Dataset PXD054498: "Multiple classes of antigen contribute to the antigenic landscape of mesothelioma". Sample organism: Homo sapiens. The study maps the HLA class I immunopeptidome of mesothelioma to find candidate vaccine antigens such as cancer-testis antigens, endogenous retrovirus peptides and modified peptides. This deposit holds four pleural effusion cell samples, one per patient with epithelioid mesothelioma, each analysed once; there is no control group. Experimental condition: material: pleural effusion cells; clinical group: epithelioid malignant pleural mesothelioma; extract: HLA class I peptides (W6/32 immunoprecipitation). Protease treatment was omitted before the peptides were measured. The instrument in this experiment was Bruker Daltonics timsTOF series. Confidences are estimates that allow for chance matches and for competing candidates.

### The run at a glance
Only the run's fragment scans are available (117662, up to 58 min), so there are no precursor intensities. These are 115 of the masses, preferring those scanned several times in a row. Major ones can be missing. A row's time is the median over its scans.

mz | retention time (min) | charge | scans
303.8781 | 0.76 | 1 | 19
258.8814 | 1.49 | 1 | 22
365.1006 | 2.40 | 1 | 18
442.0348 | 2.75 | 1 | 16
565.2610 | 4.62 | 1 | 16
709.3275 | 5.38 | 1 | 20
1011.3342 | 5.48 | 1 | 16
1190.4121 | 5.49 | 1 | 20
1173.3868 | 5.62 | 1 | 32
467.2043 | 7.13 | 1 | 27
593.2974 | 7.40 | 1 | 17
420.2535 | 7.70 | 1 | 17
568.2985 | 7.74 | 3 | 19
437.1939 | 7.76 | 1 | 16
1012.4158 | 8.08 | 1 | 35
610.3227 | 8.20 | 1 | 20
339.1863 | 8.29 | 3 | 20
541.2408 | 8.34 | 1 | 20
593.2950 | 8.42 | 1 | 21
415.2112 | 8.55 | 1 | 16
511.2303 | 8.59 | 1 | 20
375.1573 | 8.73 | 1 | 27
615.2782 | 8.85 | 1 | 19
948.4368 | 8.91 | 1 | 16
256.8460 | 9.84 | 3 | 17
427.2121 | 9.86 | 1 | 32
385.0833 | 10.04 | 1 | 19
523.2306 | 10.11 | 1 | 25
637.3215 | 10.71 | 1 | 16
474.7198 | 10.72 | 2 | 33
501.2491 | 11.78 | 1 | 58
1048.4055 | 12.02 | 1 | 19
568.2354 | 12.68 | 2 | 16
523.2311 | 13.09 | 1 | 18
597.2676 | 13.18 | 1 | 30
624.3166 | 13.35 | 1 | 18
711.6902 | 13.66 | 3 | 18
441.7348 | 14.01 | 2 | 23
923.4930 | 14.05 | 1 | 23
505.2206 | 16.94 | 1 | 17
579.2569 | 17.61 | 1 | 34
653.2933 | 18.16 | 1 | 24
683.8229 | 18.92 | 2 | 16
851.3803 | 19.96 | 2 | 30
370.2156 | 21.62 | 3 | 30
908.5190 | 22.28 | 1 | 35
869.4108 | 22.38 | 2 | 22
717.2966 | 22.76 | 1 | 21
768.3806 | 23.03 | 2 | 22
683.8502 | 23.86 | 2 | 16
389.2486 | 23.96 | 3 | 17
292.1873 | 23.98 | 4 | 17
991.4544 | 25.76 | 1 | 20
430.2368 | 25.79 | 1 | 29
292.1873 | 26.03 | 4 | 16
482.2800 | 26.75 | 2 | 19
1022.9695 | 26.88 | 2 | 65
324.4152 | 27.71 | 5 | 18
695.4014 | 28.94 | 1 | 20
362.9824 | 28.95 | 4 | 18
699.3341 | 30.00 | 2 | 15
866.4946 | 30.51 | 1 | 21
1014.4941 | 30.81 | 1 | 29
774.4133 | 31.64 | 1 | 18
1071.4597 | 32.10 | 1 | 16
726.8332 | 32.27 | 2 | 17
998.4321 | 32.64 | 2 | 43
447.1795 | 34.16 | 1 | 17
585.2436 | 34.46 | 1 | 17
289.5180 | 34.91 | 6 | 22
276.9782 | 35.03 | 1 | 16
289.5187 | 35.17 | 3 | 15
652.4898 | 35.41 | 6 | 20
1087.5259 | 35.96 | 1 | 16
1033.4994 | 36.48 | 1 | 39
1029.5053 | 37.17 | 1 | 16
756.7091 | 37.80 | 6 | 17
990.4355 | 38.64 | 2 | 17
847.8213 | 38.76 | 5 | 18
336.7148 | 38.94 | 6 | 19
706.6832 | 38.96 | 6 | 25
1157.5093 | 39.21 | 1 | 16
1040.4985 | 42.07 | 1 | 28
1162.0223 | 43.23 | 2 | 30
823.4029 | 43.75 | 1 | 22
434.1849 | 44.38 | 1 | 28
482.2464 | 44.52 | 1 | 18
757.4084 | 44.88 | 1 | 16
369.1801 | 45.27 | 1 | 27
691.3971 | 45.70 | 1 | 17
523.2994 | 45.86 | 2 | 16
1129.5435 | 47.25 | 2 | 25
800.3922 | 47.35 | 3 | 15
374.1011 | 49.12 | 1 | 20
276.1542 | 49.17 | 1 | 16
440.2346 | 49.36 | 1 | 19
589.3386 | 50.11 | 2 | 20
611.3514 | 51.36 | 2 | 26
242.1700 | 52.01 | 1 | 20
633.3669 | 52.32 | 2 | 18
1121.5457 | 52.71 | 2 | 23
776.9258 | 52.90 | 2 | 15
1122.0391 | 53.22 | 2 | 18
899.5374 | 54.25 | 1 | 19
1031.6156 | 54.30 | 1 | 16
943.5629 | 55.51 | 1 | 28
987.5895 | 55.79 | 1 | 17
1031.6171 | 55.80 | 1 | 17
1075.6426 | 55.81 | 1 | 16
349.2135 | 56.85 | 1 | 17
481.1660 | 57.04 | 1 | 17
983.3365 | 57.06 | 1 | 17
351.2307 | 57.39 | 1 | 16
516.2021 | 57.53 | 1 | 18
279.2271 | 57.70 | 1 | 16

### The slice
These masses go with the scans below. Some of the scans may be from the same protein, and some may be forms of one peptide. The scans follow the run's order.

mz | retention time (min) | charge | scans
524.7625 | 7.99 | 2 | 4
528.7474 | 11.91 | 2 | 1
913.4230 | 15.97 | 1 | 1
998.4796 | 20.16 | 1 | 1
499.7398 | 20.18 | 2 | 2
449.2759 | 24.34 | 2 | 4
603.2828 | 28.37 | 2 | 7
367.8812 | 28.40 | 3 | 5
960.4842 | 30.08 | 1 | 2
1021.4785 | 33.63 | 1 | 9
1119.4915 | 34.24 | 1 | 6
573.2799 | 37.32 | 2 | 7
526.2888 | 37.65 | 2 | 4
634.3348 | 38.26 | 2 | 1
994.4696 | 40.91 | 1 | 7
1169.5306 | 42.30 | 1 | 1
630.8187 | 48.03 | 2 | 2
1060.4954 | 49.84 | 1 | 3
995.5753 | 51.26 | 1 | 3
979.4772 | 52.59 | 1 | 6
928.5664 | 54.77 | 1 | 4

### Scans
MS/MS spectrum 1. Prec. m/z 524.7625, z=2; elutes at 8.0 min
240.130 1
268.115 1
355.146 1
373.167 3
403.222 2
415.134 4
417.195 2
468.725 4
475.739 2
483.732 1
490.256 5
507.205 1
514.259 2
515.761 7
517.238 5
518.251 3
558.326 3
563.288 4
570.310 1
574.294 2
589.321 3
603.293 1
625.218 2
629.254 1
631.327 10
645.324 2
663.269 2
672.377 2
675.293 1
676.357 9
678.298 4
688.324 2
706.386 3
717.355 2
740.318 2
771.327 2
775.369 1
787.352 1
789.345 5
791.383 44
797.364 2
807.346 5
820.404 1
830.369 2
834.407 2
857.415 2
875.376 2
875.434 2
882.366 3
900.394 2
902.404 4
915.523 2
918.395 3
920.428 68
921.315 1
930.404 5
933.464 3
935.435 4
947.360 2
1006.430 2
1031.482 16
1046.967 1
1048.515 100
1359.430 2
Leading candidate: KEDSVSRDL
Certainty: firm, 99%
From: Interferon-induced protein with tetratricopeptide repeats 3 (IFIT3, O14879)
Fragment annotation:
240.130 1 [b2-H2O]
268.115 1 [?]
355.146 1 [?]
373.167 3 [b3]
403.222 2 [y3]
415.134 4 [?]
417.195 2 [?]
468.725 4 [?]
475.739 2 [?]
483.732 1 [?]
490.256 5 [y4]
507.205 1 [?]
514.259 2 [?]
515.761 7 [precursor-H2O^2]
517.238 5 [?]
518.251 3 [?]
558.326 3 [?]
563.288 4 [?]
570.310 1 [?]
574.294 2 [?]
589.321 3 [y5]
603.293 1 [?]
625.218 2 [?]
629.254 1 [b6-NH3]
631.327 10 [?]
645.324 2 [?]
663.269 2 [?]
672.377 2 [?]
675.293 1 [?]
676.357 9 [y6]
678.298 4 [?]
688.324 2 [?]
706.386 3 [?]
717.355 2 [?]
740.318 2 [?]
771.327 2 [?]
775.369 1 [?]
787.352 1 [?]
789.345 5 [?]
791.383 44 [y7]
797.364 2 [?]
807.346 5 [?]
820.404 1 [?]
830.369 2 [?]
834.407 2 [?]
857.415 2 [?]
875.376 2 [?]
875.434 2 [?]
882.366 3 [?]
900.394 2 [b8-NH3]
902.404 4 [y8-H2O]
915.523 2 [?]
918.395 3 [?]
920.428 68 [y8]
921.315 1 [?]
930.404 5 [?]
933.464 3 [?]
935.435 4 [?]
947.360 2 [?]
1006.430 2 [?]
1031.482 16 [?]
1046.967 1 [?]
1048.515 100 [precursor]
1359.430 2 [?]

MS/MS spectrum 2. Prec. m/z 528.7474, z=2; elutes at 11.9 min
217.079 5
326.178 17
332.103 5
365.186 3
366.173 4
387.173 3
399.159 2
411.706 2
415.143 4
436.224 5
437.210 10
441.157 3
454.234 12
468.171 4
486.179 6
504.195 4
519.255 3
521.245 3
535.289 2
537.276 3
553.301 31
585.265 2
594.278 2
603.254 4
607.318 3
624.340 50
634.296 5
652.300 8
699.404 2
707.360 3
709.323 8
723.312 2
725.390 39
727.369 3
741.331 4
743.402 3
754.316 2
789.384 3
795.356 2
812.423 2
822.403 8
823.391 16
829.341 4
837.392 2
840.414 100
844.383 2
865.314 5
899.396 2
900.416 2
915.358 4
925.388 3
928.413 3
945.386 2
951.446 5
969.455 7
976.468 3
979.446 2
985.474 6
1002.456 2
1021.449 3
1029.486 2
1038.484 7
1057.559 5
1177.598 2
Leading candidate: SEDTAVQHGL
Certainty: firm, 99%
From: Interferon-induced protein with tetratricopeptide repeats 3 (IFIT3, O14879)
Fragment annotation:
217.079 5 [b2]
326.178 17 [y3]
332.103 5 [b3]
365.186 3 [internal VQH]
366.173 4 [?]
387.173 3 [?]
399.159 2 [?]
411.706 2 [y8-H2O^2]
415.143 4 [b4-H2O]
436.224 5 [y4-H2O]
437.210 10 [y4-NH3]
441.157 3 [?]
454.234 12 [y4]
468.171 4 [?]
486.179 6 [b5-H2O]
504.195 4 [b5]
519.255 3 [?]
521.245 3 [?]
535.289 2 [?]
537.276 3 [?]
553.301 31 [y5]
585.265 2 [?]
594.278 2 [?]
603.254 4 [b6]
607.318 3 [y6-NH3]
624.340 50 [y6]
634.296 5 [?]
652.300 8 [?]
699.404 2 [?]
707.360 3 [?]
709.323 8 [?]
723.312 2 [?]
725.390 39 [y7]
727.369 3 [?]
741.331 4 [?]
743.402 3 [?]
754.316 2 [?]
789.384 3 [?]
795.356 2 [?]
812.423 2 [?]
822.403 8 [y8-H2O]
823.391 16 [y8-NH3]
829.341 4 [?]
837.392 2 [?]
840.414 100 [y8]
844.383 2 [?]
865.314 5 [?]
899.396 2 [?]
900.416 2 [?]
915.358 4 [?]
925.388 3 [b9]
928.413 3 [?]
945.386 2 [?]
951.446 5 [y9-H2O]
969.455 7 [y9]
976.468 3 [?]
979.446 2 [?]
985.474 6 [?]
1002.456 2 [?]
1021.449 3 [?]
1029.486 2 [?]
1038.484 7 [?]
1057.559 5 [?]
1177.598 2 [?]

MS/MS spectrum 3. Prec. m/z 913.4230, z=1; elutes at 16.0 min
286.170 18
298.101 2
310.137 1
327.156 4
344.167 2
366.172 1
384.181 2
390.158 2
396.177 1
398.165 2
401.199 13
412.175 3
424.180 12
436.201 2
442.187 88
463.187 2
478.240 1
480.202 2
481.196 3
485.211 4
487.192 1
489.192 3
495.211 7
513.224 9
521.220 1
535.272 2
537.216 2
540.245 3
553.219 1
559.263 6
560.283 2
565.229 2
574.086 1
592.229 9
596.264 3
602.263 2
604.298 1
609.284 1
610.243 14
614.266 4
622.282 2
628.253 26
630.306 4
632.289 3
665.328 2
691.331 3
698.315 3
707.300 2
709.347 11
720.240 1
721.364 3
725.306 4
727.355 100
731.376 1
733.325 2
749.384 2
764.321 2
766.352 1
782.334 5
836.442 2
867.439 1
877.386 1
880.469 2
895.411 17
Leading candidate: GEPAGTDPGL
Certainty: firm, 99%
From: Fermitin family homolog 3 (FERMT3, Q86UX7)
Fragment annotation:
286.170 18 [y3]
298.101 2 [?]
310.137 1 [?]
327.156 4 [?]
344.167 2 [?]
366.172 1 [?]
384.181 2 [a5]
390.158 2 [?]
396.177 1 [?]
398.165 2 [?]
401.199 13 [y4]
412.175 3 [b5]
424.180 12 [?]
436.201 2 [?]
442.187 88 [internal PAGTD]
463.187 2 [?]
478.240 1 [?]
480.202 2 [?]
481.196 3 [?]
485.211 4 [?]
487.192 1 [?]
489.192 3 [?]
495.211 7 [b6-H2O]
513.224 9 [b6]
521.220 1 [?]
535.272 2 [?]
537.216 2 [?]
540.245 3 [?]
553.219 1 [?]
559.263 6 [y6]
560.283 2 [?]
565.229 2 [?]
574.086 1 [?]
592.229 9 [?]
596.264 3 [?]
602.263 2 [?]
604.298 1 [?]
609.284 1 [?]
610.243 14 [b7-H2O]
614.266 4 [?]
622.282 2 [?]
628.253 26 [b7]
630.306 4 [y7]
632.289 3 [?]
665.328 2 [?]
691.331 3 [?]
698.315 3 [?]
707.300 2 [b8-H2O]
709.347 11 [y8-H2O]
720.240 1 [?]
721.364 3 [?]
725.306 4 [b8]
727.355 100 [y8]
731.376 1 [?]
733.325 2 [?]
749.384 2 [?]
764.321 2 [b9-H2O]
766.352 1 [?]
782.334 5 [b9]
836.442 2 [?]
867.439 1 [?]
877.386 1 [?]
880.469 2 [?]
895.411 17 [precursor-H2O]

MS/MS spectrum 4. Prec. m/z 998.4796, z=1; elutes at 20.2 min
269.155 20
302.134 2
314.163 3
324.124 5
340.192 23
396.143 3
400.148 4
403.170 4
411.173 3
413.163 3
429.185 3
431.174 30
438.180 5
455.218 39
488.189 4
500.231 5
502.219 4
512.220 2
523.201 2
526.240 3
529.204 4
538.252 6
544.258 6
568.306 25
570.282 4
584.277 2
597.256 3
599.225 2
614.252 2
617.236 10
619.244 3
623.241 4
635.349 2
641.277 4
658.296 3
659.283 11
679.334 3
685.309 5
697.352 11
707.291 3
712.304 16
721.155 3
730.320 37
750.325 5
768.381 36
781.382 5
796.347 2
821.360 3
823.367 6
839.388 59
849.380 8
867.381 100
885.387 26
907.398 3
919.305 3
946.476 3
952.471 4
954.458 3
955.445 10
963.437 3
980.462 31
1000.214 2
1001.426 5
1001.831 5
Leading candidate: TEAEIDAHL
Certainty: firm, 99%
From: Proteasome subunit alpha type-6 (PSMA6, P60900)
Fragment annotation:
269.155 20 [y2]
302.134 2 [b3]
314.163 3 [internal AEI]
324.124 5 [internal DAH]
340.192 23 [y3]
396.143 3 [?]
400.148 4 [?]
403.170 4 [?]
411.173 3 [?]
413.163 3 [b4-H2O]
429.185 3 [?]
431.174 30 [b4]
438.180 5 [?]
455.218 39 [y4]
488.189 4 [?]
500.231 5 [?]
502.219 4 [?]
512.220 2 [?]
523.201 2 [?]
526.240 3 [b5-H2O]
529.204 4 [?]
538.252 6 [?]
544.258 6 [b5]
568.306 25 [y5]
570.282 4 [?]
584.277 2 [?]
597.256 3 [?]
599.225 2 [?]
614.252 2 [?]
617.236 10 [?]
619.244 3 [?]
623.241 4 [?]
635.349 2 [?]
641.277 4 [b6-H2O]
658.296 3 [?]
659.283 11 [b6]
679.334 3 [y6-H2O]
685.309 5 [?]
697.352 11 [y6]
707.291 3 [?]
712.304 16 [b7-H2O]
721.155 3 [?]
730.320 37 [b7]
750.325 5 [?]
768.381 36 [y7]
781.382 5 [?]
796.347 2 [?]
821.360 3 [?]
823.367 6 [?]
839.388 59 [a8]
849.380 8 [b8-H2O]
867.381 100 [b8]
885.387 26 [?]
907.398 3 [?]
919.305 3 [?]
946.476 3 [?]
952.471 4 [?]
954.458 3 [?]
955.445 10 [?]
963.437 3 [?]
980.462 31 [precursor-H2O]
1000.214 2 [?]
1001.426 5 [?]
1001.831 5 [?]

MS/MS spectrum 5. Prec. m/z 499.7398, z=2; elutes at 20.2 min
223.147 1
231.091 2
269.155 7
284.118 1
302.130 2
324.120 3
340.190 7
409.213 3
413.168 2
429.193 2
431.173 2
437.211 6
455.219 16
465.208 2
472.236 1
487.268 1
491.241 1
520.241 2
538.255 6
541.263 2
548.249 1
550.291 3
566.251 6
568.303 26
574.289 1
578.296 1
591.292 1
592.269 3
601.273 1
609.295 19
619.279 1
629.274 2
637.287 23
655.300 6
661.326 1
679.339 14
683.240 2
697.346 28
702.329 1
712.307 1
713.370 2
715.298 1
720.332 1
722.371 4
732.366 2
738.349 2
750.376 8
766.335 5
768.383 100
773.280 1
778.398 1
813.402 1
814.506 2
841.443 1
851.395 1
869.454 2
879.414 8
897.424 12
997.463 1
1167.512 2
Same neutral mass as scan 4, at another charge and at about the same time. Shared peaks include scan 4's b3, b4, y2, y3, y4, y5, y6 and y7.
Leading candidate: TEAEIDAHL
Certainty: firm, 99%
From: Proteasome subunit alpha type-6 (PSMA6, P60900)
Fragment annotation:
223.147 1 [?]
231.091 2 [b2]
269.155 7 [y2]
284.118 1 [b3-H2O]
302.130 2 [b3]
324.120 3 [?]
340.190 7 [y3]
409.213 3 [?]
413.168 2 [b4-H2O]
429.193 2 [internal AEID]
431.173 2 [b4]
437.211 6 [y4-H2O]
455.219 16 [y4]
465.208 2 [?]
472.236 1 [?]
487.268 1 [?]
491.241 1 [?]
520.241 2 [?]
538.255 6 [?]
541.263 2 [?]
548.249 1 [?]
550.291 3 [y5-H2O]
566.251 6 [?]
568.303 26 [y5]
574.289 1 [?]
578.296 1 [?]
591.292 1 [?]
592.269 3 [?]
601.273 1 [?]
609.295 19 [?]
619.279 1 [?]
629.274 2 [?]
637.287 23 [?]
655.300 6 [?]
661.326 1 [?]
679.339 14 [y6-H2O]
683.240 2 [?]
697.346 28 [y6]
702.329 1 [?]
712.307 1 [b7-H2O]
713.370 2 [?]
715.298 1 [?]
720.332 1 [?]
722.371 4 [?]
732.366 2 [?]
738.349 2 [?]
750.376 8 [y7-H2O]
766.335 5 [?]
768.383 100 [y7]
773.280 1 [?]
778.398 1 [?]
813.402 1 [?]
814.506 2 [?]
841.443 1 [?]
851.395 1 [?]
869.454 2 [?]
879.414 8 [y8-H2O]
897.424 12 [y8]
997.463 1 [?]
1167.512 2 [?]

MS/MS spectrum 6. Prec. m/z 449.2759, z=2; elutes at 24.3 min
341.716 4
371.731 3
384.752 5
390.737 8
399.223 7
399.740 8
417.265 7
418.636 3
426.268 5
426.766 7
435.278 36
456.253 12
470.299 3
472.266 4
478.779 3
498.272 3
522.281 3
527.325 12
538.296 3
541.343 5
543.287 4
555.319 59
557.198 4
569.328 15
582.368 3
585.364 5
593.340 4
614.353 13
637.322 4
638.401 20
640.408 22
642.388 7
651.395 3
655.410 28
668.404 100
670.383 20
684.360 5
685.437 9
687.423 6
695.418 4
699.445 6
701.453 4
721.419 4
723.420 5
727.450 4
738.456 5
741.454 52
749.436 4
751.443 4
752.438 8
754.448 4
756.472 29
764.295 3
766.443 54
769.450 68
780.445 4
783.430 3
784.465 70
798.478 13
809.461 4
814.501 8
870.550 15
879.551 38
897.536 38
Leading candidate: unidentified

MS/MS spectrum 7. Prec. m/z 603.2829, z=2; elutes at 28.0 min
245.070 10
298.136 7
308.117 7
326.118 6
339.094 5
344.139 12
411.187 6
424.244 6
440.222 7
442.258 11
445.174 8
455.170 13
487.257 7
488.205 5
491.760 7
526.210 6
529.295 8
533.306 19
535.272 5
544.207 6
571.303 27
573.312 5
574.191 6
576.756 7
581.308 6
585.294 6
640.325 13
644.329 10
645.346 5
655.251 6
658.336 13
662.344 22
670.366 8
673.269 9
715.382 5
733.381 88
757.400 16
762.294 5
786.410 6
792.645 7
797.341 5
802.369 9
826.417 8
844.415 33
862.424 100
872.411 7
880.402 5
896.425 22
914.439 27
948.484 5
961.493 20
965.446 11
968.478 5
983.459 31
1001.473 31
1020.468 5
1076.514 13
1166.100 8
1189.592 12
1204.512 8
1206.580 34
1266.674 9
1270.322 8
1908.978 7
Leading candidate: EDVEAEKLSW
Certainty: firm, 99%
From: Inactive glycosyltransferase 25 family member 3 (CERCAM, Q5T4B2)
Fragment annotation:
245.070 10 [b2]
298.136 7 [?]
308.117 7 [?]
326.118 6 [?]
339.094 5 [?]
344.139 12 [b3]
411.187 6 [?]
424.244 6 [?]
440.222 7 [?]
442.258 11 [internal AEKL]
445.174 8 [?]
455.170 13 [b4-H2O]
487.257 7 [?]
488.205 5 [?]
491.760 7 [?]
526.210 6 [b5-H2O]
529.295 8 [?]
533.306 19 [y4]
535.272 5 [?]
544.207 6 [?]
571.303 27 [?]
573.312 5 [?]
574.191 6 [?]
576.756 7 [?]
581.308 6 [?]
585.294 6 [?]
640.325 13 [?]
644.329 10 [y5-H2O]
645.346 5 [?]
655.251 6 [b6-H2O]
658.336 13 [?]
662.344 22 [y5]
670.366 8 [?]
673.269 9 [b6]
715.382 5 [y6-H2O]
733.381 88 [y6]
757.400 16 [?]
762.294 5 [?]
786.410 6 [?]
792.645 7 [?]
797.341 5 [?]
802.369 9 [?]
826.417 8 [?]
844.415 33 [y7-H2O]
862.424 100 [y7]
872.411 7 [?]
880.402 5 [?]
896.425 22 [b8-H2O]
914.439 27 [b8]
948.484 5 [?]
961.493 20 [y8]
965.446 11 [?]
968.478 5 [?]
983.459 31 [b9-H2O]
1001.473 31 [b9]
1020.468 5 [?]
1076.514 13 [y9]
1166.100 8 [?]
1189.592 12 [?]
1204.512 8 [?]
1206.580 34 [?]
1266.674 9 [?]
1270.322 8 [?]
1908.978 7 [?]

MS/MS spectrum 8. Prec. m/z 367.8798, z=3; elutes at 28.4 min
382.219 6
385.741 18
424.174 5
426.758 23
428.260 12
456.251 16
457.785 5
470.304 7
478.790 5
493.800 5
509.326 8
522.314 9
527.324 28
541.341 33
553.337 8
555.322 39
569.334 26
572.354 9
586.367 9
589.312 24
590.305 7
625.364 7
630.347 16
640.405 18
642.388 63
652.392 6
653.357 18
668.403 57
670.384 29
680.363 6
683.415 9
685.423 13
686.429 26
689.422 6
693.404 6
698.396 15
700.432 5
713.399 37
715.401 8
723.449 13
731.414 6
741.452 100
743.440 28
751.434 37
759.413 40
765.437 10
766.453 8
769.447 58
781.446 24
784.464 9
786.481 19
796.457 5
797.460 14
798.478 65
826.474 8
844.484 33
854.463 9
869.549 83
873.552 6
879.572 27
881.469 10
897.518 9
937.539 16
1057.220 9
Leading candidate: RTVREASGLL
Certainty: fair, 80%
Could also be: LQRDLSLAVS, speculative, 10%
More than one sequence is compatible with the scan.
From: Basal cell adhesion molecule (BCAM, P50895), if the peptide is right
Fragment annotation (top candidate):
382.219 6 [?]
385.741 18 [?]
424.174 5 [?]
426.758 23 [?]
428.260 12 [?]
456.251 16 [?]
457.785 5 [?]
470.304 7 [?]
478.790 5 [?]
493.800 5 [?]
509.326 8 [?]
522.314 9 [?]
527.324 28 [?]
541.341 33 [?]
553.337 8 [?]
555.322 39 [?]
569.334 26 [?]
572.354 9 [?]
586.367 9 [?]
589.312 24 [y6]
590.305 7 [y6 iso1]
625.364 7 [b5-NH3]
630.347 16 [?]
640.405 18 [?]
642.388 63 [b5]
652.392 6 [?]
653.357 18 [?]
668.403 57 [?]
670.384 29 [?]
680.363 6 [?]
683.415 9 [?]
685.423 13 [?]
686.429 26 [?]
689.422 6 [?]
693.404 6 [?]
698.396 15 [?]
700.432 5 [?]
713.399 37 [b6]
715.401 8 [?]
723.449 13 [?]
731.414 6 [?]
741.452 100 [?]
743.440 28 [?]
751.434 37 [?]
759.413 40 [?]
765.437 10 [?]
766.453 8 [?]
769.447 58 [?]
781.446 24 [?]
784.464 9 [?]
786.481 19 [?]
796.457 5 [?]
797.460 14 [?]
798.478 65 [?]
826.474 8 [y8-H2O]
844.484 33 [y8]
854.463 9 [?]
869.549 83 [?]
873.552 6 [?]
879.572 27 [?]
881.469 10 [?]
897.518 9 [?]
937.539 16 [?]
1057.220 9 [?]

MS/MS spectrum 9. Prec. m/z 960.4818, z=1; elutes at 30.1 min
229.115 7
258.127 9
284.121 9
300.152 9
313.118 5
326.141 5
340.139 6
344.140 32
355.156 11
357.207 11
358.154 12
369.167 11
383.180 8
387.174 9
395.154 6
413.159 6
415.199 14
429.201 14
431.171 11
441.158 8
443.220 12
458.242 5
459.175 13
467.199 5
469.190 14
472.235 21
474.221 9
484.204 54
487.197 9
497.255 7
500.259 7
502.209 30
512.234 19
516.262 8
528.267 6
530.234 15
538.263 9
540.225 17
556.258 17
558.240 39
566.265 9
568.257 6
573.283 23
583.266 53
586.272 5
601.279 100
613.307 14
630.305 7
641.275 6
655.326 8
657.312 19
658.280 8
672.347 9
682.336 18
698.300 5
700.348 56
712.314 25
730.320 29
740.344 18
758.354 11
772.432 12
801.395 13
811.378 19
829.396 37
Leading candidate: VEDVSAVEI
Certainty: good, 95%
From: Heat shock protein 105 kDa (HSPH1, Q92598)
Fragment annotation:
229.115 7 [b2]
258.127 9 [?]
284.121 9 [?]
300.152 9 [internal AVE]
313.118 5 [?]
326.141 5 [?]
340.139 6 [?]
344.140 32 [b3]
355.156 11 [?]
357.207 11 [internal VSAV]
358.154 12 [?]
369.167 11 [?]
383.180 8 [?]
387.174 9 [?]
395.154 6 [?]
413.159 6 [?]
415.199 14 [?]
429.201 14 [?]
431.171 11 [internal EDVS]
441.158 8 [?]
443.220 12 [b4]
458.242 5 [?]
459.175 13 [?]
467.199 5 [?]
469.190 14 [?]
472.235 21 [?]
474.221 9 [?]
484.204 54 [?]
487.197 9 [?]
497.255 7 [?]
500.259 7 [y5-H2O]
502.209 30 [?]
512.234 19 [b5-H2O]
516.262 8 [?]
528.267 6 [?]
530.234 15 [b5]
538.263 9 [?]
540.225 17 [?]
556.258 17 [?]
558.240 39 [?]
566.265 9 [?]
568.257 6 [?]
573.283 23 [a6]
583.266 53 [b6-H2O]
586.272 5 [?]
601.279 100 [b6]
613.307 14 [?]
630.305 7 [?]
641.275 6 [?]
655.326 8 [?]
657.312 19 [?]
658.280 8 [?]
672.347 9 [a7]
682.336 18 [b7-H2O]
698.300 5 [?]
700.348 56 [b7]
712.314 25 [?]
730.320 29 [?]
740.344 18 [?]
758.354 11 [?]
772.432 12 [?]
801.395 13 [a8]
811.378 19 [b8-H2O]
829.396 37 [b8]

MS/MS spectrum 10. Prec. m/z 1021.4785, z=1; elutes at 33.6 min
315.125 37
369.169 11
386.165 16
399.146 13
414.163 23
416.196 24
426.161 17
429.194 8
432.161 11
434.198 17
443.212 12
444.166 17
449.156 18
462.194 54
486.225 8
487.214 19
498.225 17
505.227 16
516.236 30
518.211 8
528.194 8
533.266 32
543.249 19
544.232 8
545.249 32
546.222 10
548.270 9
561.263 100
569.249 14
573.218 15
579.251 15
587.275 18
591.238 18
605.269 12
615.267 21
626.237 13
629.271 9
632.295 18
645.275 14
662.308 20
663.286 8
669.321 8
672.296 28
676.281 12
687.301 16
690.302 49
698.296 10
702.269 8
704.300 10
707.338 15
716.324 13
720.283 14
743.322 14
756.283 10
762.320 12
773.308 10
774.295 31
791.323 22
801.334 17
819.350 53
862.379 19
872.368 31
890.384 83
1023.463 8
Leading candidate: GEQFVEEAL
Certainty: firm, 99%
From: Interferon-induced protein with tetratricopeptide repeats 3 (IFIT3, O14879)
Fragment annotation:
315.125 37 [b3]
369.169 11 [?]
386.165 16 [?]
399.146 13 [?]
414.163 23 [?]
416.196 24 [?]
426.161 17 [?]
429.194 8 [internal VEEA]
432.161 11 [?]
434.198 17 [a4]
443.212 12 [y4-H2O]
444.166 17 [?]
449.156 18 [?]
462.194 54 [b4]
486.225 8 [?]
487.214 19 [?]
498.225 17 [?]
505.227 16 [internal FVEE]
516.236 30 [?]
518.211 8 [?]
528.194 8 [?]
533.266 32 [a5]
543.249 19 [b5-H2O]
544.232 8 [b5-NH3]
545.249 32 [?]
546.222 10 [?]
548.270 9 [?]
561.263 100 [b5]
569.249 14 [?]
573.218 15 [?]
579.251 15 [?]
587.275 18 [?]
591.238 18 [?]
605.269 12 [?]
615.267 21 [?]
626.237 13 [?]
629.271 9 [?]
632.295 18 [?]
645.275 14 [?]
662.308 20 [a6]
663.286 8 [?]
669.321 8 [?]
672.296 28 [b6-H2O]
676.281 12 [?]
687.301 16 [?]
690.302 49 [b6]
698.296 10 [?]
702.269 8 [?]
704.300 10 [?]
707.338 15 [y6]
716.324 13 [?]
720.283 14 [?]
743.322 14 [?]
756.283 10 [?]
762.320 12 [?]
773.308 10 [?]
774.295 31 [?]
791.323 22 [?]
801.334 17 [b7-H2O]
819.350 53 [b7]
862.379 19 [a8]
872.368 31 [b8-H2O]
890.384 83 [b8]
1023.463 8 [?]

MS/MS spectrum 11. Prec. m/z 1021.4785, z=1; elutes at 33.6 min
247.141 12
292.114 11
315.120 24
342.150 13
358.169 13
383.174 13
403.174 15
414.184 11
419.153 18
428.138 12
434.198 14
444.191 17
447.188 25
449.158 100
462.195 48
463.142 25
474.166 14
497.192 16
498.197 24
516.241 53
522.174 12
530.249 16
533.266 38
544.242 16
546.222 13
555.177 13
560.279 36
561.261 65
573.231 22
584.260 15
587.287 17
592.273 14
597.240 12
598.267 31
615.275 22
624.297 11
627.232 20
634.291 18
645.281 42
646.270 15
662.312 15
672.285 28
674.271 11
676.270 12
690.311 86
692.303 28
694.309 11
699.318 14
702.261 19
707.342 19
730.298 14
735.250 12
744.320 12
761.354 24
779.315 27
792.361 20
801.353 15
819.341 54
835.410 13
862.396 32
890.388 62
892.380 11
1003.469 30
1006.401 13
The same precursor as scan 10 and at about the same time. Shared peaks include scan 10's b3, b4, b5, b6, b7, b8 and y6.
Leading candidate: GEQFVEEAL
Certainty: firm, 99%
From: Interferon-induced protein with tetratricopeptide repeats 3 (IFIT3, O14879)
Fragment annotation:
247.141 12 [?]
292.114 11 [?]
315.120 24 [b3]
342.150 13 [?]
358.169 13 [?]
383.174 13 [?]
403.174 15 [?]
414.184 11 [?]
419.153 18 [?]
428.138 12 [?]
434.198 14 [a4]
444.191 17 [b4-H2O]
447.188 25 [?]
449.158 100 [?]
462.195 48 [b4]
463.142 25 [?]
474.166 14 [?]
497.192 16 [?]
498.197 24 [?]
516.241 53 [?]
522.174 12 [?]
530.249 16 [?]
533.266 38 [a5]
544.242 16 [b5-NH3]
546.222 13 [?]
555.177 13 [?]
560.279 36 [y5]
561.261 65 [b5]
573.231 22 [?]
584.260 15 [?]
587.287 17 [?]
592.273 14 [?]
597.240 12 [?]
598.267 31 [?]
615.275 22 [?]
624.297 11 [?]
627.232 20 [?]
634.291 18 [?]
645.281 42 [?]
646.270 15 [?]
662.312 15 [a6]
672.285 28 [b6-H2O]
674.271 11 [?]
676.270 12 [?]
690.311 86 [b6]
692.303 28 [?]
694.309 11 [?]
699.318 14 [?]
702.261 19 [?]
707.342 19 [y6]
730.298 14 [?]
735.250 12 [?]
744.320 12 [?]
761.354 24 [?]
779.315 27 [?]
792.361 20 [?]
801.353 15 [b7-H2O]
819.341 54 [b7]
835.410 13 [y7]
862.396 32 [a8]
890.388 62 [b8]
892.380 11 [?]
1003.469 30 [precursor-H2O]
1006.401 13 [?]

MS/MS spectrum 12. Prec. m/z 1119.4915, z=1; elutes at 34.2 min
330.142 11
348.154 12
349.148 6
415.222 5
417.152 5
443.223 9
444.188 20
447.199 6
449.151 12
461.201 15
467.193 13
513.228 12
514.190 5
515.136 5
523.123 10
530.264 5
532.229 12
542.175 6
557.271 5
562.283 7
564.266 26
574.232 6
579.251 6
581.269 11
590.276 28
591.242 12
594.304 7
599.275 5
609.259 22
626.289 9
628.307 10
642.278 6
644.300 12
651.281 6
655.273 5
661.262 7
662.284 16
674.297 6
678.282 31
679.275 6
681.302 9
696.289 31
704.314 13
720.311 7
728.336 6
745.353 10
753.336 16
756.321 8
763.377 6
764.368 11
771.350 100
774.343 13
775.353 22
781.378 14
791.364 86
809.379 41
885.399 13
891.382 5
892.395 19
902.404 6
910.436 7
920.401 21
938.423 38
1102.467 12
Leading candidate: FSNPYSIEY
Certainty: firm, 99%
From: Interferon-induced protein with tetratricopeptide repeats 3 (IFIT3, O14879)
Fragment annotation:
330.142 11 [internal PYS-H2O]
348.154 12 [internal PYS]
349.148 6 [b3]
415.222 5 [?]
417.152 5 [?]
443.223 9 [?]
444.188 20 [?]
447.199 6 [?]
449.151 12 [?]
461.201 15 [?]
467.193 13 [?]
513.228 12 [?]
514.190 5 [?]
515.136 5 [?]
523.123 10 [?]
530.264 5 [?]
532.229 12 [?]
542.175 6 [?]
557.271 5 [?]
562.283 7 [?]
564.266 26 [?]
574.232 6 [?]
579.251 6 [?]
581.269 11 [a5]
590.276 28 [internal PYSIE]
591.242 12 [b5-H2O]
594.304 7 [?]
599.275 5 [?]
609.259 22 [b5]
626.289 9 [?]
628.307 10 [?]
642.278 6 [?]
644.300 12 [?]
651.281 6 [?]
655.273 5 [?]
661.262 7 [?]
662.284 16 [?]
674.297 6 [y5]
678.282 31 [b6-H2O]
679.275 6 [b6-NH3]
681.302 9 [?]
696.289 31 [b6]
704.314 13 [?]
720.311 7 [?]
728.336 6 [?]
745.353 10 [?]
753.336 16 [y6-H2O]
756.321 8 [?]
763.377 6 [?]
764.368 11 [?]
771.350 100 [y6]
774.343 13 [?]
775.353 22 [?]
781.378 14 [a7]
791.364 86 [b7-H2O]
809.379 41 [b7]
885.399 13 [y7]
891.382 5 [?]
892.395 19 [?]
902.404 6 [?]
910.436 7 [a8]
920.401 21 [b8-H2O]
938.423 38 [b8]
1102.467 12 [precursor-NH3]

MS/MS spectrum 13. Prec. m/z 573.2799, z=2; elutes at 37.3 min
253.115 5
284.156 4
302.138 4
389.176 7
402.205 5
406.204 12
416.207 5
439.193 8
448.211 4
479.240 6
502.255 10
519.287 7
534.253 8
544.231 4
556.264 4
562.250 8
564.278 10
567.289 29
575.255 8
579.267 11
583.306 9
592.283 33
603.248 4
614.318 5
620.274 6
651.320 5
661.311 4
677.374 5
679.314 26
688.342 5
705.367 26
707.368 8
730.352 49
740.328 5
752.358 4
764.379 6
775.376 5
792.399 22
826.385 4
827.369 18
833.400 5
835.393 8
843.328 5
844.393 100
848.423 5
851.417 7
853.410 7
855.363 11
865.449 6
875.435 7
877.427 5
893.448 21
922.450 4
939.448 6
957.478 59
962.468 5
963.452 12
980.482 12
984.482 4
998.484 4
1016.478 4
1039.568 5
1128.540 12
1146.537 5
Leading candidate: STINYKWSF
Certainty: firm, 99%
From: Transmembrane glycoprotein NMB (GPNMB, Q14956)
Fragment annotation:
253.115 5 [y2]
284.156 4 [y4^2]
302.138 4 [?]
389.176 7 [?]
402.205 5 [internal KWS]
406.204 12 [internal NYK]
416.207 5 [b4]
439.193 8 [y3]
448.211 4 [?]
479.240 6 [y7^2]
502.255 10 [?]
519.287 7 [internal INYK]
534.253 8 [?]
544.231 4 [?]
556.264 4 [?]
562.250 8 [b5-NH3]
564.278 10 [precursor-H2O^2]
567.289 29 [y4]
575.255 8 [?]
579.267 11 [b5]
583.306 9 [?]
592.283 33 [internal NYKW]
603.248 4 [?]
614.318 5 [?]
620.274 6 [?]
651.320 5 [?]
661.311 4 [?]
677.374 5 [?]
679.314 26 [?]
688.342 5 [?]
705.367 26 [?]
707.368 8 [b6]
730.352 49 [y5]
740.328 5 [?]
752.358 4 [?]
764.379 6 [?]
775.376 5 [?]
792.399 22 [?]
826.385 4 [y6-H2O]
827.369 18 [y6-NH3]
833.400 5 [?]
835.393 8 [?]
843.328 5 [?]
844.393 100 [y6]
848.423 5 [?]
851.417 7 [?]
853.410 7 [?]
855.363 11 [?]
865.449 6 [a7]
875.435 7 [b7-H2O]
877.427 5 [?]
893.448 21 [b7]
922.450 4 [?]
939.448 6 [y7-H2O]
957.478 59 [y7]
962.468 5 [b8-H2O]
963.452 12 [b8-NH3]
980.482 12 [b8]
984.482 4 [?]
998.484 4 [?]
1016.478 4 [?]
1039.568 5 [?]
1128.540 12 [?]
1146.537 5 [?]

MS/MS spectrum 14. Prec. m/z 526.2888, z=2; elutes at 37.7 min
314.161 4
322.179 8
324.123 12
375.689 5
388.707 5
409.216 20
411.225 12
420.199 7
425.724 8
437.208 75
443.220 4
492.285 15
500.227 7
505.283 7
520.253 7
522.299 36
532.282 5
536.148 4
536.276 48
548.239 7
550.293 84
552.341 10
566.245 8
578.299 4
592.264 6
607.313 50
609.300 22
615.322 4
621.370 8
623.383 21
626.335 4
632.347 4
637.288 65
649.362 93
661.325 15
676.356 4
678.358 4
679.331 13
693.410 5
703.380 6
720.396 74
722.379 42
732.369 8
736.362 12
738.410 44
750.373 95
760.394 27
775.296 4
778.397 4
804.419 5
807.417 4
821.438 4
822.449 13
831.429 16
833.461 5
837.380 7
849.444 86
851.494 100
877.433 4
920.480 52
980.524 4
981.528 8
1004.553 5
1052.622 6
Leading candidate: AEIDAHLVAL
Certainty: firm, 99%
From: Proteasome subunit alpha type-6 (PSMA6, P60900)
Fragment annotation:
314.161 4 [b3]
322.179 8 [internal AHL]
324.123 12 [internal DAH]
375.689 5 [b7^2]
388.707 5 [?]
409.216 20 [?]
411.225 12 [?]
420.199 7 [?]
425.724 8 [?]
437.208 75 [internal IDAH]
443.220 4 [?]
492.285 15 [?]
500.227 7 [b5]
505.283 7 [?]
520.253 7 [?]
522.299 36 [?]
532.282 5 [?]
536.148 4 [?]
536.276 48 [?]
548.239 7 [?]
550.293 84 [?]
552.341 10 [y5]
566.245 8 [?]
578.299 4 [?]
592.264 6 [?]
607.313 50 [?]
609.300 22 [a6]
615.322 4 [?]
621.370 8 [?]
623.383 21 [y6]
626.335 4 [?]
632.347 4 [?]
637.288 65 [b6]
649.362 93 [?]
661.325 15 [?]
676.356 4 [?]
678.358 4 [?]
679.331 13 [?]
693.410 5 [?]
703.380 6 [?]
720.396 74 [y7-H2O]
722.379 42 [a7]
732.369 8 [b7-H2O]
736.362 12 [?]
738.410 44 [y7]
750.373 95 [b7]
760.394 27 [?]
775.296 4 [?]
778.397 4 [?]
804.419 5 [?]
807.417 4 [?]
821.438 4 [a8]
822.449 13 [?]
831.429 16 [b8-H2O]
833.461 5 [y8-H2O]
837.380 7 [?]
849.444 86 [b8]
851.494 100 [y8]
877.433 4 [?]
920.480 52 [b9]
980.524 4 [y9]
981.528 8 [?]
1004.553 5 [?]
1052.622 6 [?]

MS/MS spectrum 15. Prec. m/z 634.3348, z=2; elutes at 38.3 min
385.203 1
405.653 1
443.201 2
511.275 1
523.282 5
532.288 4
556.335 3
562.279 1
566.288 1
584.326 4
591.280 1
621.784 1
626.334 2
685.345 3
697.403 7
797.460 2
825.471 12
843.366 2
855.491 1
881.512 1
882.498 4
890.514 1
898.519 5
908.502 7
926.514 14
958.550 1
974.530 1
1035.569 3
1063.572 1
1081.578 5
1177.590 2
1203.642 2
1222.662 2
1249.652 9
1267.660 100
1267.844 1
Leading candidate: RQWLLQTHW
Certainty: firm, 99%
From: Fermitin family homolog 3 (FERMT3, Q86UX7)
Fragment annotation:
385.203 1 [?]
405.653 1 [?]
443.201 2 [y3]
511.275 1 [?]
523.282 5 [b8-H2O^2]
532.288 4 [b8^2]
556.335 3 [a4]
562.279 1 [?]
566.288 1 [?]
584.326 4 [b4]
591.280 1 [?]
621.784 1 [?]
626.334 2 [?]
685.345 3 [?]
697.403 7 [b5]
797.460 2 [?]
825.471 12 [b6]
843.366 2 [?]
855.491 1 [?]
881.512 1 [?]
882.498 4 [?]
890.514 1 [?]
898.519 5 [a7]
908.502 7 [b7-H2O]
926.514 14 [b7]
958.550 1 [?]
974.530 1 [?]
1035.569 3 [a8]
1063.572 1 [b8]
1081.578 5 [?]
1177.590 2 [?]
1203.642 2 [?]
1222.662 2 [?]
1249.652 9 [?]
1267.660 100 [precursor]
1267.844 1 [?]

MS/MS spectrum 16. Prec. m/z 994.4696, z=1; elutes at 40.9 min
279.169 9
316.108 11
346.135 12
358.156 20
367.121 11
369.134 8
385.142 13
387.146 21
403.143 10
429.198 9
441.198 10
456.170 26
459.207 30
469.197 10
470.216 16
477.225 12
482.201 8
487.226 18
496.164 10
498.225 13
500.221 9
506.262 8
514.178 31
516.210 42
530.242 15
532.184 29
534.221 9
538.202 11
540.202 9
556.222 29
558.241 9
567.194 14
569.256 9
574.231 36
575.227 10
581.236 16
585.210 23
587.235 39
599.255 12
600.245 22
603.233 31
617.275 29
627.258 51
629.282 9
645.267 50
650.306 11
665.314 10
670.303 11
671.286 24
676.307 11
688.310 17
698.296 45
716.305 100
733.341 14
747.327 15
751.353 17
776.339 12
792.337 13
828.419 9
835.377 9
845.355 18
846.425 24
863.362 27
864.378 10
Leading candidate: SEIEDAAFL
Certainty: firm, 99%
From: Erlin-1 (ERLIN1, O75477) (or a close relative)
Fragment annotation:
279.169 9 [y2]
316.108 11 [internal EDA]
346.135 12 [?]
358.156 20 [internal IED]
367.121 11 [?]
369.134 8 [?]
385.142 13 [?]
387.146 21 [internal EDAA]
403.143 10 [?]
429.198 9 [internal IEDA]
441.198 10 [b4-H2O]
456.170 26 [?]
459.207 30 [b4]
469.197 10 [?]
470.216 16 [?]
477.225 12 [?]
482.201 8 [?]
487.226 18 [?]
496.164 10 [?]
498.225 13 [?]
500.221 9 [?]
506.262 8 [?]
514.178 31 [?]
516.210 42 [?]
530.242 15 [?]
532.184 29 [?]
534.221 9 [?]
538.202 11 [?]
540.202 9 [?]
556.222 29 [b5-H2O]
558.241 9 [?]
567.194 14 [?]
569.256 9 [?]
574.231 36 [b5]
575.227 10 [b5 iso1]
581.236 16 [?]
585.210 23 [?]
587.235 39 [?]
599.255 12 [?]
600.245 22 [?]
603.233 31 [?]
617.275 29 [a6]
627.258 51 [b6-H2O]
629.282 9 [?]
645.267 50 [b6]
650.306 11 [?]
665.314 10 [y6]
670.303 11 [?]
671.286 24 [?]
676.307 11 [?]
688.310 17 [a7]
698.296 45 [b7-H2O]
716.305 100 [b7]
733.341 14 [?]
747.327 15 [?]
751.353 17 [?]
776.339 12 [?]
792.337 13 [?]
828.419 9 [?]
835.377 9 [a8]
845.355 18 [b8-H2O]
846.425 24 [?]
863.362 27 [b8]
864.378 10 [b8 iso1]

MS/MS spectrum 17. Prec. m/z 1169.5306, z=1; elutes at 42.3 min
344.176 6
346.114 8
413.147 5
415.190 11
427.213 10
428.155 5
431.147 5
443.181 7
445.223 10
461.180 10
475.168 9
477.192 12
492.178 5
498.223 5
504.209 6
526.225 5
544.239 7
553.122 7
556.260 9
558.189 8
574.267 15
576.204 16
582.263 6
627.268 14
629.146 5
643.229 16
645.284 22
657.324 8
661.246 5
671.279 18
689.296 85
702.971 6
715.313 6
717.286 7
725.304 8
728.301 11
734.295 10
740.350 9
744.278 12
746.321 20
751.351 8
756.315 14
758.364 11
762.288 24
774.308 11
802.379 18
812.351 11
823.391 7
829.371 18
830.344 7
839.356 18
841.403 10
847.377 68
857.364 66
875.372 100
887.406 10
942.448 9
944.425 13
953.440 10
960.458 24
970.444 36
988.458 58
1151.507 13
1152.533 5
Leading candidate: LTETEDWLY
Certainty: firm, 99%
From: Heat shock protein 105 kDa (HSPH1, Q92598)
Fragment annotation:
344.176 6 [b3]
346.114 8 [?]
413.147 5 [internal EDW-H2O]
415.190 11 [internal DWL]
427.213 10 [b4-H2O]
428.155 5 [?]
431.147 5 [internal EDW]
443.181 7 [?]
445.223 10 [b4]
461.180 10 [internal TETE]
475.168 9 [internal ETED]
477.192 12 [?]
492.178 5 [?]
498.223 5 [?]
504.209 6 [?]
526.225 5 [?]
544.239 7 [internal EDWL]
553.122 7 [?]
556.260 9 [b5-H2O]
558.189 8 [?]
574.267 15 [b5]
576.204 16 [?]
582.263 6 [?]
627.268 14 [?]
629.146 5 [?]
643.229 16 [?]
645.284 22 [?]
657.324 8 [?]
661.246 5 [?]
671.279 18 [b6-H2O]
689.296 85 [b6]
702.971 6 [?]
715.313 6 [?]
717.286 7 [?]
725.304 8 [y5]
728.301 11 [?]
734.295 10 [?]
740.350 9 [?]
744.278 12 [?]
746.321 20 [?]
751.351 8 [?]
756.315 14 [?]
758.364 11 [?]
762.288 24 [?]
774.308 11 [?]
802.379 18 [?]
812.351 11 [?]
823.391 7 [?]
829.371 18 [?]
830.344 7 [?]
839.356 18 [?]
841.403 10 [?]
847.377 68 [a7]
857.364 66 [b7-H2O]
875.372 100 [b7]
887.406 10 [?]
942.448 9 [?]
944.425 13 [?]
953.440 10 [?]
960.458 24 [a8]
970.444 36 [b8-H2O]
988.458 58 [b8]
1151.507 13 [precursor-H2O]
1152.533 5 [?]

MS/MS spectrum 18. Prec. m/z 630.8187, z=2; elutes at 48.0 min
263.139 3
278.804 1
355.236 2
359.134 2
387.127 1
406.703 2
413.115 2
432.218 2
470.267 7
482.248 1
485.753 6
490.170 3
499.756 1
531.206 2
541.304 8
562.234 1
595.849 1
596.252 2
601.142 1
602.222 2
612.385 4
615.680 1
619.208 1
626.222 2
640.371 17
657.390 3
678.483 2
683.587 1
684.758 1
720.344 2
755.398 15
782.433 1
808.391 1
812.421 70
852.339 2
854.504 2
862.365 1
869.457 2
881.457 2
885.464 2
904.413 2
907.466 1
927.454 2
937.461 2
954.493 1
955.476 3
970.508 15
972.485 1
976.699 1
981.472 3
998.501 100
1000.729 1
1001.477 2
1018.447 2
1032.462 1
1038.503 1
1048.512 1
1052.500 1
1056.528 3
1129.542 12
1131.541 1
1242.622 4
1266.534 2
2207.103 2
Leading candidate: RVVDAVDGWML
Certainty: firm, 99%
From: Inactive glycosyltransferase 25 family member 3 (CERCAM, Q5T4B2)
Fragment annotation:
263.139 3 [y2]
278.804 1 [?]
355.236 2 [b3]
359.134 2 [internal DGW]
387.127 1 [?]
406.703 2 [b8^2]
413.115 2 [?]
432.218 2 [?]
470.267 7 [b4]
482.248 1 [?]
485.753 6 [?]
490.170 3 [internal DGWM]
499.756 1 [b9^2]
531.206 2 [?]
541.304 8 [b5]
562.234 1 [?]
595.849 1 [?]
596.252 2 [?]
601.142 1 [?]
602.222 2 [?]
612.385 4 [a6]
615.680 1 [?]
619.208 1 [?]
626.222 2 [?]
640.371 17 [b6]
657.390 3 [?]
678.483 2 [?]
683.587 1 [?]
684.758 1 [?]
720.344 2 [y6]
755.398 15 [b7]
782.433 1 [?]
808.391 1 [?]
812.421 70 [b8]
852.339 2 [?]
854.504 2 [?]
862.365 1 [?]
869.457 2 [?]
881.457 2 [?]
885.464 2 [?]
904.413 2 [?]
907.466 1 [?]
927.454 2 [?]
937.461 2 [?]
954.493 1 [?]
955.476 3 [?]
970.508 15 [a9]
972.485 1 [?]
976.699 1 [?]
981.472 3 [b9-NH3]
998.501 100 [b9]
1000.729 1 [?]
1001.477 2 [?]
1018.447 2 [?]
1032.462 1 [?]
1038.503 1 [?]
1048.512 1 [?]
1052.500 1 [?]
1056.528 3 [?]
1129.542 12 [b10]
1131.541 1 [?]
1242.622 4 [?]
1266.534 2 [?]
2207.103 2 [?]

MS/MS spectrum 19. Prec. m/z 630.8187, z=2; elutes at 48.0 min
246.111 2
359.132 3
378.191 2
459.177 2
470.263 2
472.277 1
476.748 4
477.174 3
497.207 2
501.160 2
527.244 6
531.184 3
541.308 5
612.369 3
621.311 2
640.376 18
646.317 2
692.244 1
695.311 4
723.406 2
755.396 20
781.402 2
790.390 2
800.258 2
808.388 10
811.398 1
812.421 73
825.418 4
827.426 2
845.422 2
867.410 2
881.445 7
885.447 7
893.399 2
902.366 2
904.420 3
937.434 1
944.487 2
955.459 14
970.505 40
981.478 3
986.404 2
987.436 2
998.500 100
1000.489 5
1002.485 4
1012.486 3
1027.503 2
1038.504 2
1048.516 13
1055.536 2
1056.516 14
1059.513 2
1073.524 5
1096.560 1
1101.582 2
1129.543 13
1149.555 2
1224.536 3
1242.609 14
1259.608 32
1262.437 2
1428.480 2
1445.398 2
The same precursor as scan 18 and at about the same time. The peaks in common include that scan's b4, b5, b6, b7, b8, b9 and b10.
Leading candidate: RVVDAVDGWML
Certainty: firm, 99%
From: Inactive glycosyltransferase 25 family member 3 (CERCAM, Q5T4B2)
Fragment annotation:
246.111 2 [?]
359.132 3 [internal DGW]
378.191 2 [?]
459.177 2 [?]
470.263 2 [b4]
472.277 1 [?]
476.748 4 [?]
477.174 3 [?]
497.207 2 [?]
501.160 2 [?]
527.244 6 [?]
531.184 3 [?]
541.308 5 [b5]
612.369 3 [?]
621.311 2 [?]
640.376 18 [b6]
646.317 2 [?]
692.244 1 [?]
695.311 4 [?]
723.406 2 [?]
755.396 20 [b7]
781.402 2 [?]
790.390 2 [?]
800.258 2 [?]
808.388 10 [?]
811.398 1 [?]
812.421 73 [b8]
825.418 4 [?]
827.426 2 [?]
845.422 2 [?]
867.410 2 [?]
881.445 7 [?]
885.447 7 [?]
893.399 2 [?]
902.366 2 [?]
904.420 3 [?]
937.434 1 [?]
944.487 2 [?]
955.459 14 [?]
970.505 40 [a9]
981.478 3 [b9-NH3]
986.404 2 [?]
987.436 2 [y9-H2O]
998.500 100 [b9]
1000.489 5 [?]
1002.485 4 [?]
1012.486 3 [?]
1027.503 2 [?]
1038.504 2 [?]
1048.516 13 [?]
1055.536 2 [?]
1056.516 14 [?]
1059.513 2 [?]
1073.524 5 [?]
1096.560 1 [?]
1101.582 2 [?]
1129.543 13 [b10]
1149.555 2 [?]
1224.536 3 [?]
1242.609 14 [?]
1259.608 32 [?]
1262.437 2 [?]
1428.480 2 [?]
1445.398 2 [?]

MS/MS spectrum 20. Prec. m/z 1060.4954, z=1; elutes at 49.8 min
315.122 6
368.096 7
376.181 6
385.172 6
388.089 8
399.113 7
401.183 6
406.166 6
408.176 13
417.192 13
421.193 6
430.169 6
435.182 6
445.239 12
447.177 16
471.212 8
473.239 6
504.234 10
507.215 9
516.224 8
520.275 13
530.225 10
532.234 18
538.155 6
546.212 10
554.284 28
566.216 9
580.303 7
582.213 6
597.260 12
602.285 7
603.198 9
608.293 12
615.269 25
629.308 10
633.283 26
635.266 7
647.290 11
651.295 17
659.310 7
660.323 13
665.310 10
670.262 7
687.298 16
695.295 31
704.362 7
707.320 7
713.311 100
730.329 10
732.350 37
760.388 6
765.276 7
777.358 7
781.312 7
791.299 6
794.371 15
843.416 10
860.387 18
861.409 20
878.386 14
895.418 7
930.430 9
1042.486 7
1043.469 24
Leading candidate: SIFPYGETF
Certainty: firm, 98%
From: Arf-GAP with Rho-GAP domain, ANK repeat and PH domain-containing protein 2 (ARAP2, Q8WZ64)
Fragment annotation:
315.122 6 [?]
368.096 7 [?]
376.181 6 [?]
385.172 6 [?]
388.089 8 [?]
399.113 7 [?]
401.183 6 [?]
406.166 6 [?]
408.176 13 [?]
417.192 13 [?]
421.193 6 [?]
430.169 6 [?]
435.182 6 [y4-H2O]
445.239 12 [b4]
447.177 16 [?]
471.212 8 [?]
473.239 6 [?]
504.234 10 [?]
507.215 9 [?]
516.224 8 [?]
520.275 13 [?]
530.225 10 [?]
532.234 18 [?]
538.155 6 [?]
546.212 10 [?]
554.284 28 [?]
566.216 9 [?]
580.303 7 [a5]
582.213 6 [?]
597.260 12 [?]
602.285 7 [?]
603.198 9 [?]
608.293 12 [b5]
615.269 25 [?]
629.308 10 [?]
633.283 26 [?]
635.266 7 [?]
647.290 11 [?]
651.295 17 [?]
659.310 7 [?]
660.323 13 [?]
665.310 10 [b6]
670.262 7 [?]
687.298 16 [?]
695.295 31 [y6-H2O]
704.362 7 [?]
707.320 7 [?]
713.311 100 [y6]
730.329 10 [?]
732.350 37 [?]
760.388 6 [?]
765.276 7 [?]
777.358 7 [?]
781.312 7 [?]
791.299 6 [?]
794.371 15 [b7]
843.416 10 [?]
860.387 18 [y7]
861.409 20 [?]
878.386 14 [?]
895.418 7 [b8]
930.430 9 [?]
1042.486 7 [precursor-H2O]
1043.469 24 [precursor-NH3]

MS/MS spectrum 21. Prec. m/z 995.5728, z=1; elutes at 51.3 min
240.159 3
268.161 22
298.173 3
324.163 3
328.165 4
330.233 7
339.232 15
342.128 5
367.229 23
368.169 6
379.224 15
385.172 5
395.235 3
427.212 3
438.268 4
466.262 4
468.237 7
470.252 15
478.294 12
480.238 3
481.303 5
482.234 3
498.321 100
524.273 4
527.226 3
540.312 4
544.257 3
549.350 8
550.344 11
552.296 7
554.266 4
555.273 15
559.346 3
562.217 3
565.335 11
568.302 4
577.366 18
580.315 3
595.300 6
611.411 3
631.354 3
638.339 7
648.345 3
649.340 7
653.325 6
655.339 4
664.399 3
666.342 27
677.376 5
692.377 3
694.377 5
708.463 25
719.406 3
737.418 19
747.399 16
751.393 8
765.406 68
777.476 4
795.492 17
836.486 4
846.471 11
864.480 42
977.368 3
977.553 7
Leading candidate: AESPLPAVVL
Certainty: firm, 99%
From: Inactive glycosyltransferase 25 family member 3 (CERCAM, Q5T4B2)
Fragment annotation:
240.159 3 [?]
268.161 22 [internal PAV]
298.173 3 [internal SPL]
324.163 3 [?]
328.165 4 [?]
330.233 7 [y3]
339.232 15 [?]
342.128 5 [?]
367.229 23 [internal PAVV]
368.169 6 [?]
379.224 15 [?]
385.172 5 [b4]
395.235 3 [?]
427.212 3 [internal ESPL]
438.268 4 [?]
466.262 4 [?]
468.237 7 [?]
470.252 15 [?]
478.294 12 [internal PLPAV]
480.238 3 [b5-H2O]
481.303 5 [?]
482.234 3 [?]
498.321 100 [y5]
524.273 4 [?]
527.226 3 [?]
540.312 4 [?]
544.257 3 [?]
549.350 8 [?]
550.344 11 [?]
552.296 7 [?]
554.266 4 [?]
555.273 15 [?]
559.346 3 [?]
562.217 3 [?]
565.335 11 [?]
568.302 4 [?]
577.366 18 [internal PLPAVV]
580.315 3 [?]
595.300 6 [b6]
611.411 3 [y6]
631.354 3 [?]
638.339 7 [a7]
648.345 3 [b7-H2O]
649.340 7 [?]
653.325 6 [?]
655.339 4 [?]
664.399 3 [?]
666.342 27 [b7]
677.376 5 [?]
692.377 3 [?]
694.377 5 [?]
708.463 25 [y7]
719.406 3 [?]
737.418 19 [a8]
747.399 16 [b8-H2O]
751.393 8 [?]
765.406 68 [b8]
777.476 4 [y8-H2O]
795.492 17 [y8]
836.486 4 [a9]
846.471 11 [b9-H2O]
864.480 42 [b9]
977.368 3 [?]
977.553 7 [precursor-H2O]

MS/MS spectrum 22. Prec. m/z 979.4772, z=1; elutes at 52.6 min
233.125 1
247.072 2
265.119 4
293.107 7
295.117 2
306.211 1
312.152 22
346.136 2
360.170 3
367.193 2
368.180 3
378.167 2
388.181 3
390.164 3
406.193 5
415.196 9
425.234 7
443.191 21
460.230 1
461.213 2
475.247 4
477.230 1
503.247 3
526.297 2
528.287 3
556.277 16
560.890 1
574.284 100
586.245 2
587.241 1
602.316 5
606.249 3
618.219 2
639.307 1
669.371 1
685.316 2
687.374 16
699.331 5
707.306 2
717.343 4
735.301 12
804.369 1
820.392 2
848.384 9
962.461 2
Leading candidate: YEIPVDML
Certainty: firm, 99%
From: Proteasome subunit alpha type-6 (PSMA6, P60900)
Fragment annotation:
233.125 1 [?]
247.072 2 [internal DM]
265.119 4 [a2]
293.107 7 [b2]
295.117 2 [?]
306.211 1 [?]
312.152 22 [internal PVD]
346.136 2 [internal VDM]
360.170 3 [?]
367.193 2 [?]
368.180 3 [?]
378.167 2 [y3]
388.181 3 [?]
390.164 3 [?]
406.193 5 [b3]
415.196 9 [?]
425.234 7 [internal IPVD]
443.191 21 [internal PVDM]
460.230 1 [?]
461.213 2 [?]
475.247 4 [a4]
477.230 1 [y4]
503.247 3 [b4]
526.297 2 [?]
528.287 3 [?]
556.277 16 [y5-H2O]
560.890 1 [?]
574.284 100 [y5]
586.245 2 [?]
587.241 1 [?]
602.316 5 [b5]
606.249 3 [?]
618.219 2 [?]
639.307 1 [?]
669.371 1 [y6-H2O]
685.316 2 [?]
687.374 16 [y6]
699.331 5 [b6-H2O]
707.306 2 [?]
717.343 4 [b6]
735.301 12 [?]
804.369 1 [?]
820.392 2 [a7]
848.384 9 [b7]
962.461 2 [precursor-NH3]

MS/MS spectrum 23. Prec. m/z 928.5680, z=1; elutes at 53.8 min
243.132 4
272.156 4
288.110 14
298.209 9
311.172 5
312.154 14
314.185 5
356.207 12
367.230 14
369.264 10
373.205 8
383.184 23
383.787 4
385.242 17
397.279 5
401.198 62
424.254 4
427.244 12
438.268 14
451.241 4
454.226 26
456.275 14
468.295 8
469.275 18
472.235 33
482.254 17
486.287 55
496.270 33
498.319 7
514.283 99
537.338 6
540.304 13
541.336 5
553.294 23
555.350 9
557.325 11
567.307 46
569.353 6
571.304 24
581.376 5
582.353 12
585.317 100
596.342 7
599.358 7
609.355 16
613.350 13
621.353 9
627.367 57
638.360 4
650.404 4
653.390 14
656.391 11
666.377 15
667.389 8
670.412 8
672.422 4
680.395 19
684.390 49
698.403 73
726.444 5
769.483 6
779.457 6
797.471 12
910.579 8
Leading candidate: IESAIIAVL
Certainty: fair, 75%
Could also be: IASEIIGLL, speculative, 20%
More than one sequence is compatible with the scan.
From: OTU domain-containing protein 3 (OTUD3, Q5T2D3), if the peptide is right
Fragment annotation (top candidate):
243.132 4 [b2]
272.156 4 [internal SAI]
288.110 14 [?]
298.209 9 [internal AII]
311.172 5 [?]
312.154 14 [?]
314.185 5 [?]
356.207 12 [?]
367.230 14 [?]
369.264 10 [?]
373.205 8 [a4]
383.184 23 [?]
383.787 4 [?]
385.242 17 [internal SAII]
397.279 5 [y4-H2O]
401.198 62 [b4]
424.254 4 [?]
427.244 12 [?]
438.268 14 [?]
451.241 4 [?]
454.226 26 [?]
456.275 14 [?]
468.295 8 [?]
469.275 18 [?]
472.235 33 [?]
482.254 17 [?]
486.287 55 [a5]
496.270 33 [b5-H2O]
498.319 7 [?]
514.283 99 [b5]
537.338 6 [?]
540.304 13 [?]
541.336 5 [?]
553.294 23 [?]
555.350 9 [?]
557.325 11 [?]
567.307 46 [?]
569.353 6 [?]
571.304 24 [?]
581.376 5 [?]
582.353 12 [?]
585.317 100 [?]
596.342 7 [?]
599.358 7 [?]
609.355 16 [b6-H2O]
613.350 13 [?]
621.353 9 [?]
627.367 57 [b6]
638.360 4 [?]
650.404 4 [?]
653.390 14 [?]
656.391 11 [?]
666.377 15 [?]
667.389 8 [?]
670.412 8 [a7]
672.422 4 [?]
680.395 19 [b7-H2O]
684.390 49 [?]
698.403 73 [b7]
726.444 5 [?]
769.483 6 [a8]
779.457 6 [b8-H2O]
797.471 12 [b8]
910.579 8 [?]

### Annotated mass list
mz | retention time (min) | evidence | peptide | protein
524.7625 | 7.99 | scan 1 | KEDSVSRDL | IFIT3
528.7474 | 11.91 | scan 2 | SEDTAVQHGL | IFIT3
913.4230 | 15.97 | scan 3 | GEPAGTDPGL | FERMT3
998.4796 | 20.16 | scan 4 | TEAEIDAHL | PSMA6
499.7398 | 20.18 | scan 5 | TEAEIDAHL | PSMA6
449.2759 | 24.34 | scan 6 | unlabelled | -
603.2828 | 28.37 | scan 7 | EDVEAEKLSW | CERCAM
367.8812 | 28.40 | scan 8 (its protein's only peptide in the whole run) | RTVREASGLL (uncertain) | BCAM, if the peptide is right (rests on one peptide)
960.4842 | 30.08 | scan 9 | VEDVSAVEI | HSPH1
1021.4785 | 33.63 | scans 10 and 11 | GEQFVEEAL | IFIT3
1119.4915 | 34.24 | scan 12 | FSNPYSIEY | IFIT3
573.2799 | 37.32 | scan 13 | STINYKWSF | GPNMB
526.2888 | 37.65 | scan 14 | AEIDAHLVAL | PSMA6
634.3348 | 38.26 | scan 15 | RQWLLQTHW | FERMT3
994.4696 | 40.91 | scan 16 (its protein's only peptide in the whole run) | SEIEDAAFL | ERLIN1 (or a close relative) (rests on one peptide)
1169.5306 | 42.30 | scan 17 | LTETEDWLY | HSPH1
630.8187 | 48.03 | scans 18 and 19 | RVVDAVDGWML | CERCAM
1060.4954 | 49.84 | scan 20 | SIFPYGETF | ARAP2
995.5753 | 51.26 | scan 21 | AESPLPAVVL | CERCAM
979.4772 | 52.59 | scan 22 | YEIPVDML | PSMA6
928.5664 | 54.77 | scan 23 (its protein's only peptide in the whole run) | IESAIIAVL (uncertain) | OTUD3, if the peptide is right (rests on one peptide)

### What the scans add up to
- Scans 1, 2, 10, 11 and 12: 4 peptides of Interferon-induced protein with tetratricopeptide repeats 3 (IFIT3, O14879). These scans cover residues 26-34, 127-135, 226-234 and 374-383 of its 490 residues.
- Scans 3 and 15: 2 peptides of Fermitin family homolog 3 (FERMT3, Q86UX7). These scans cover residues 70-78 and 311-320 of its 667 residues.
- Scans 4, 5, 14 and 22: 3 peptides of Proteasome subunit alpha type-6 (PSMA6, P60900). These scans cover residues 107-114 and 231-242 of its 246 residues.
- Scans 7, 18, 19 and 21: 3 peptides of Inactive glycosyltransferase 25 family member 3 (CERCAM, Q5T4B2). These scans cover residues 26-35, 349-359 and 432-441 of its 595 residues.
- Scans 9 and 17: 2 peptides of Heat shock protein 105 kDa (HSPH1, Q92598). These scans cover residues 332-340 and 669-677 of its 858 residues.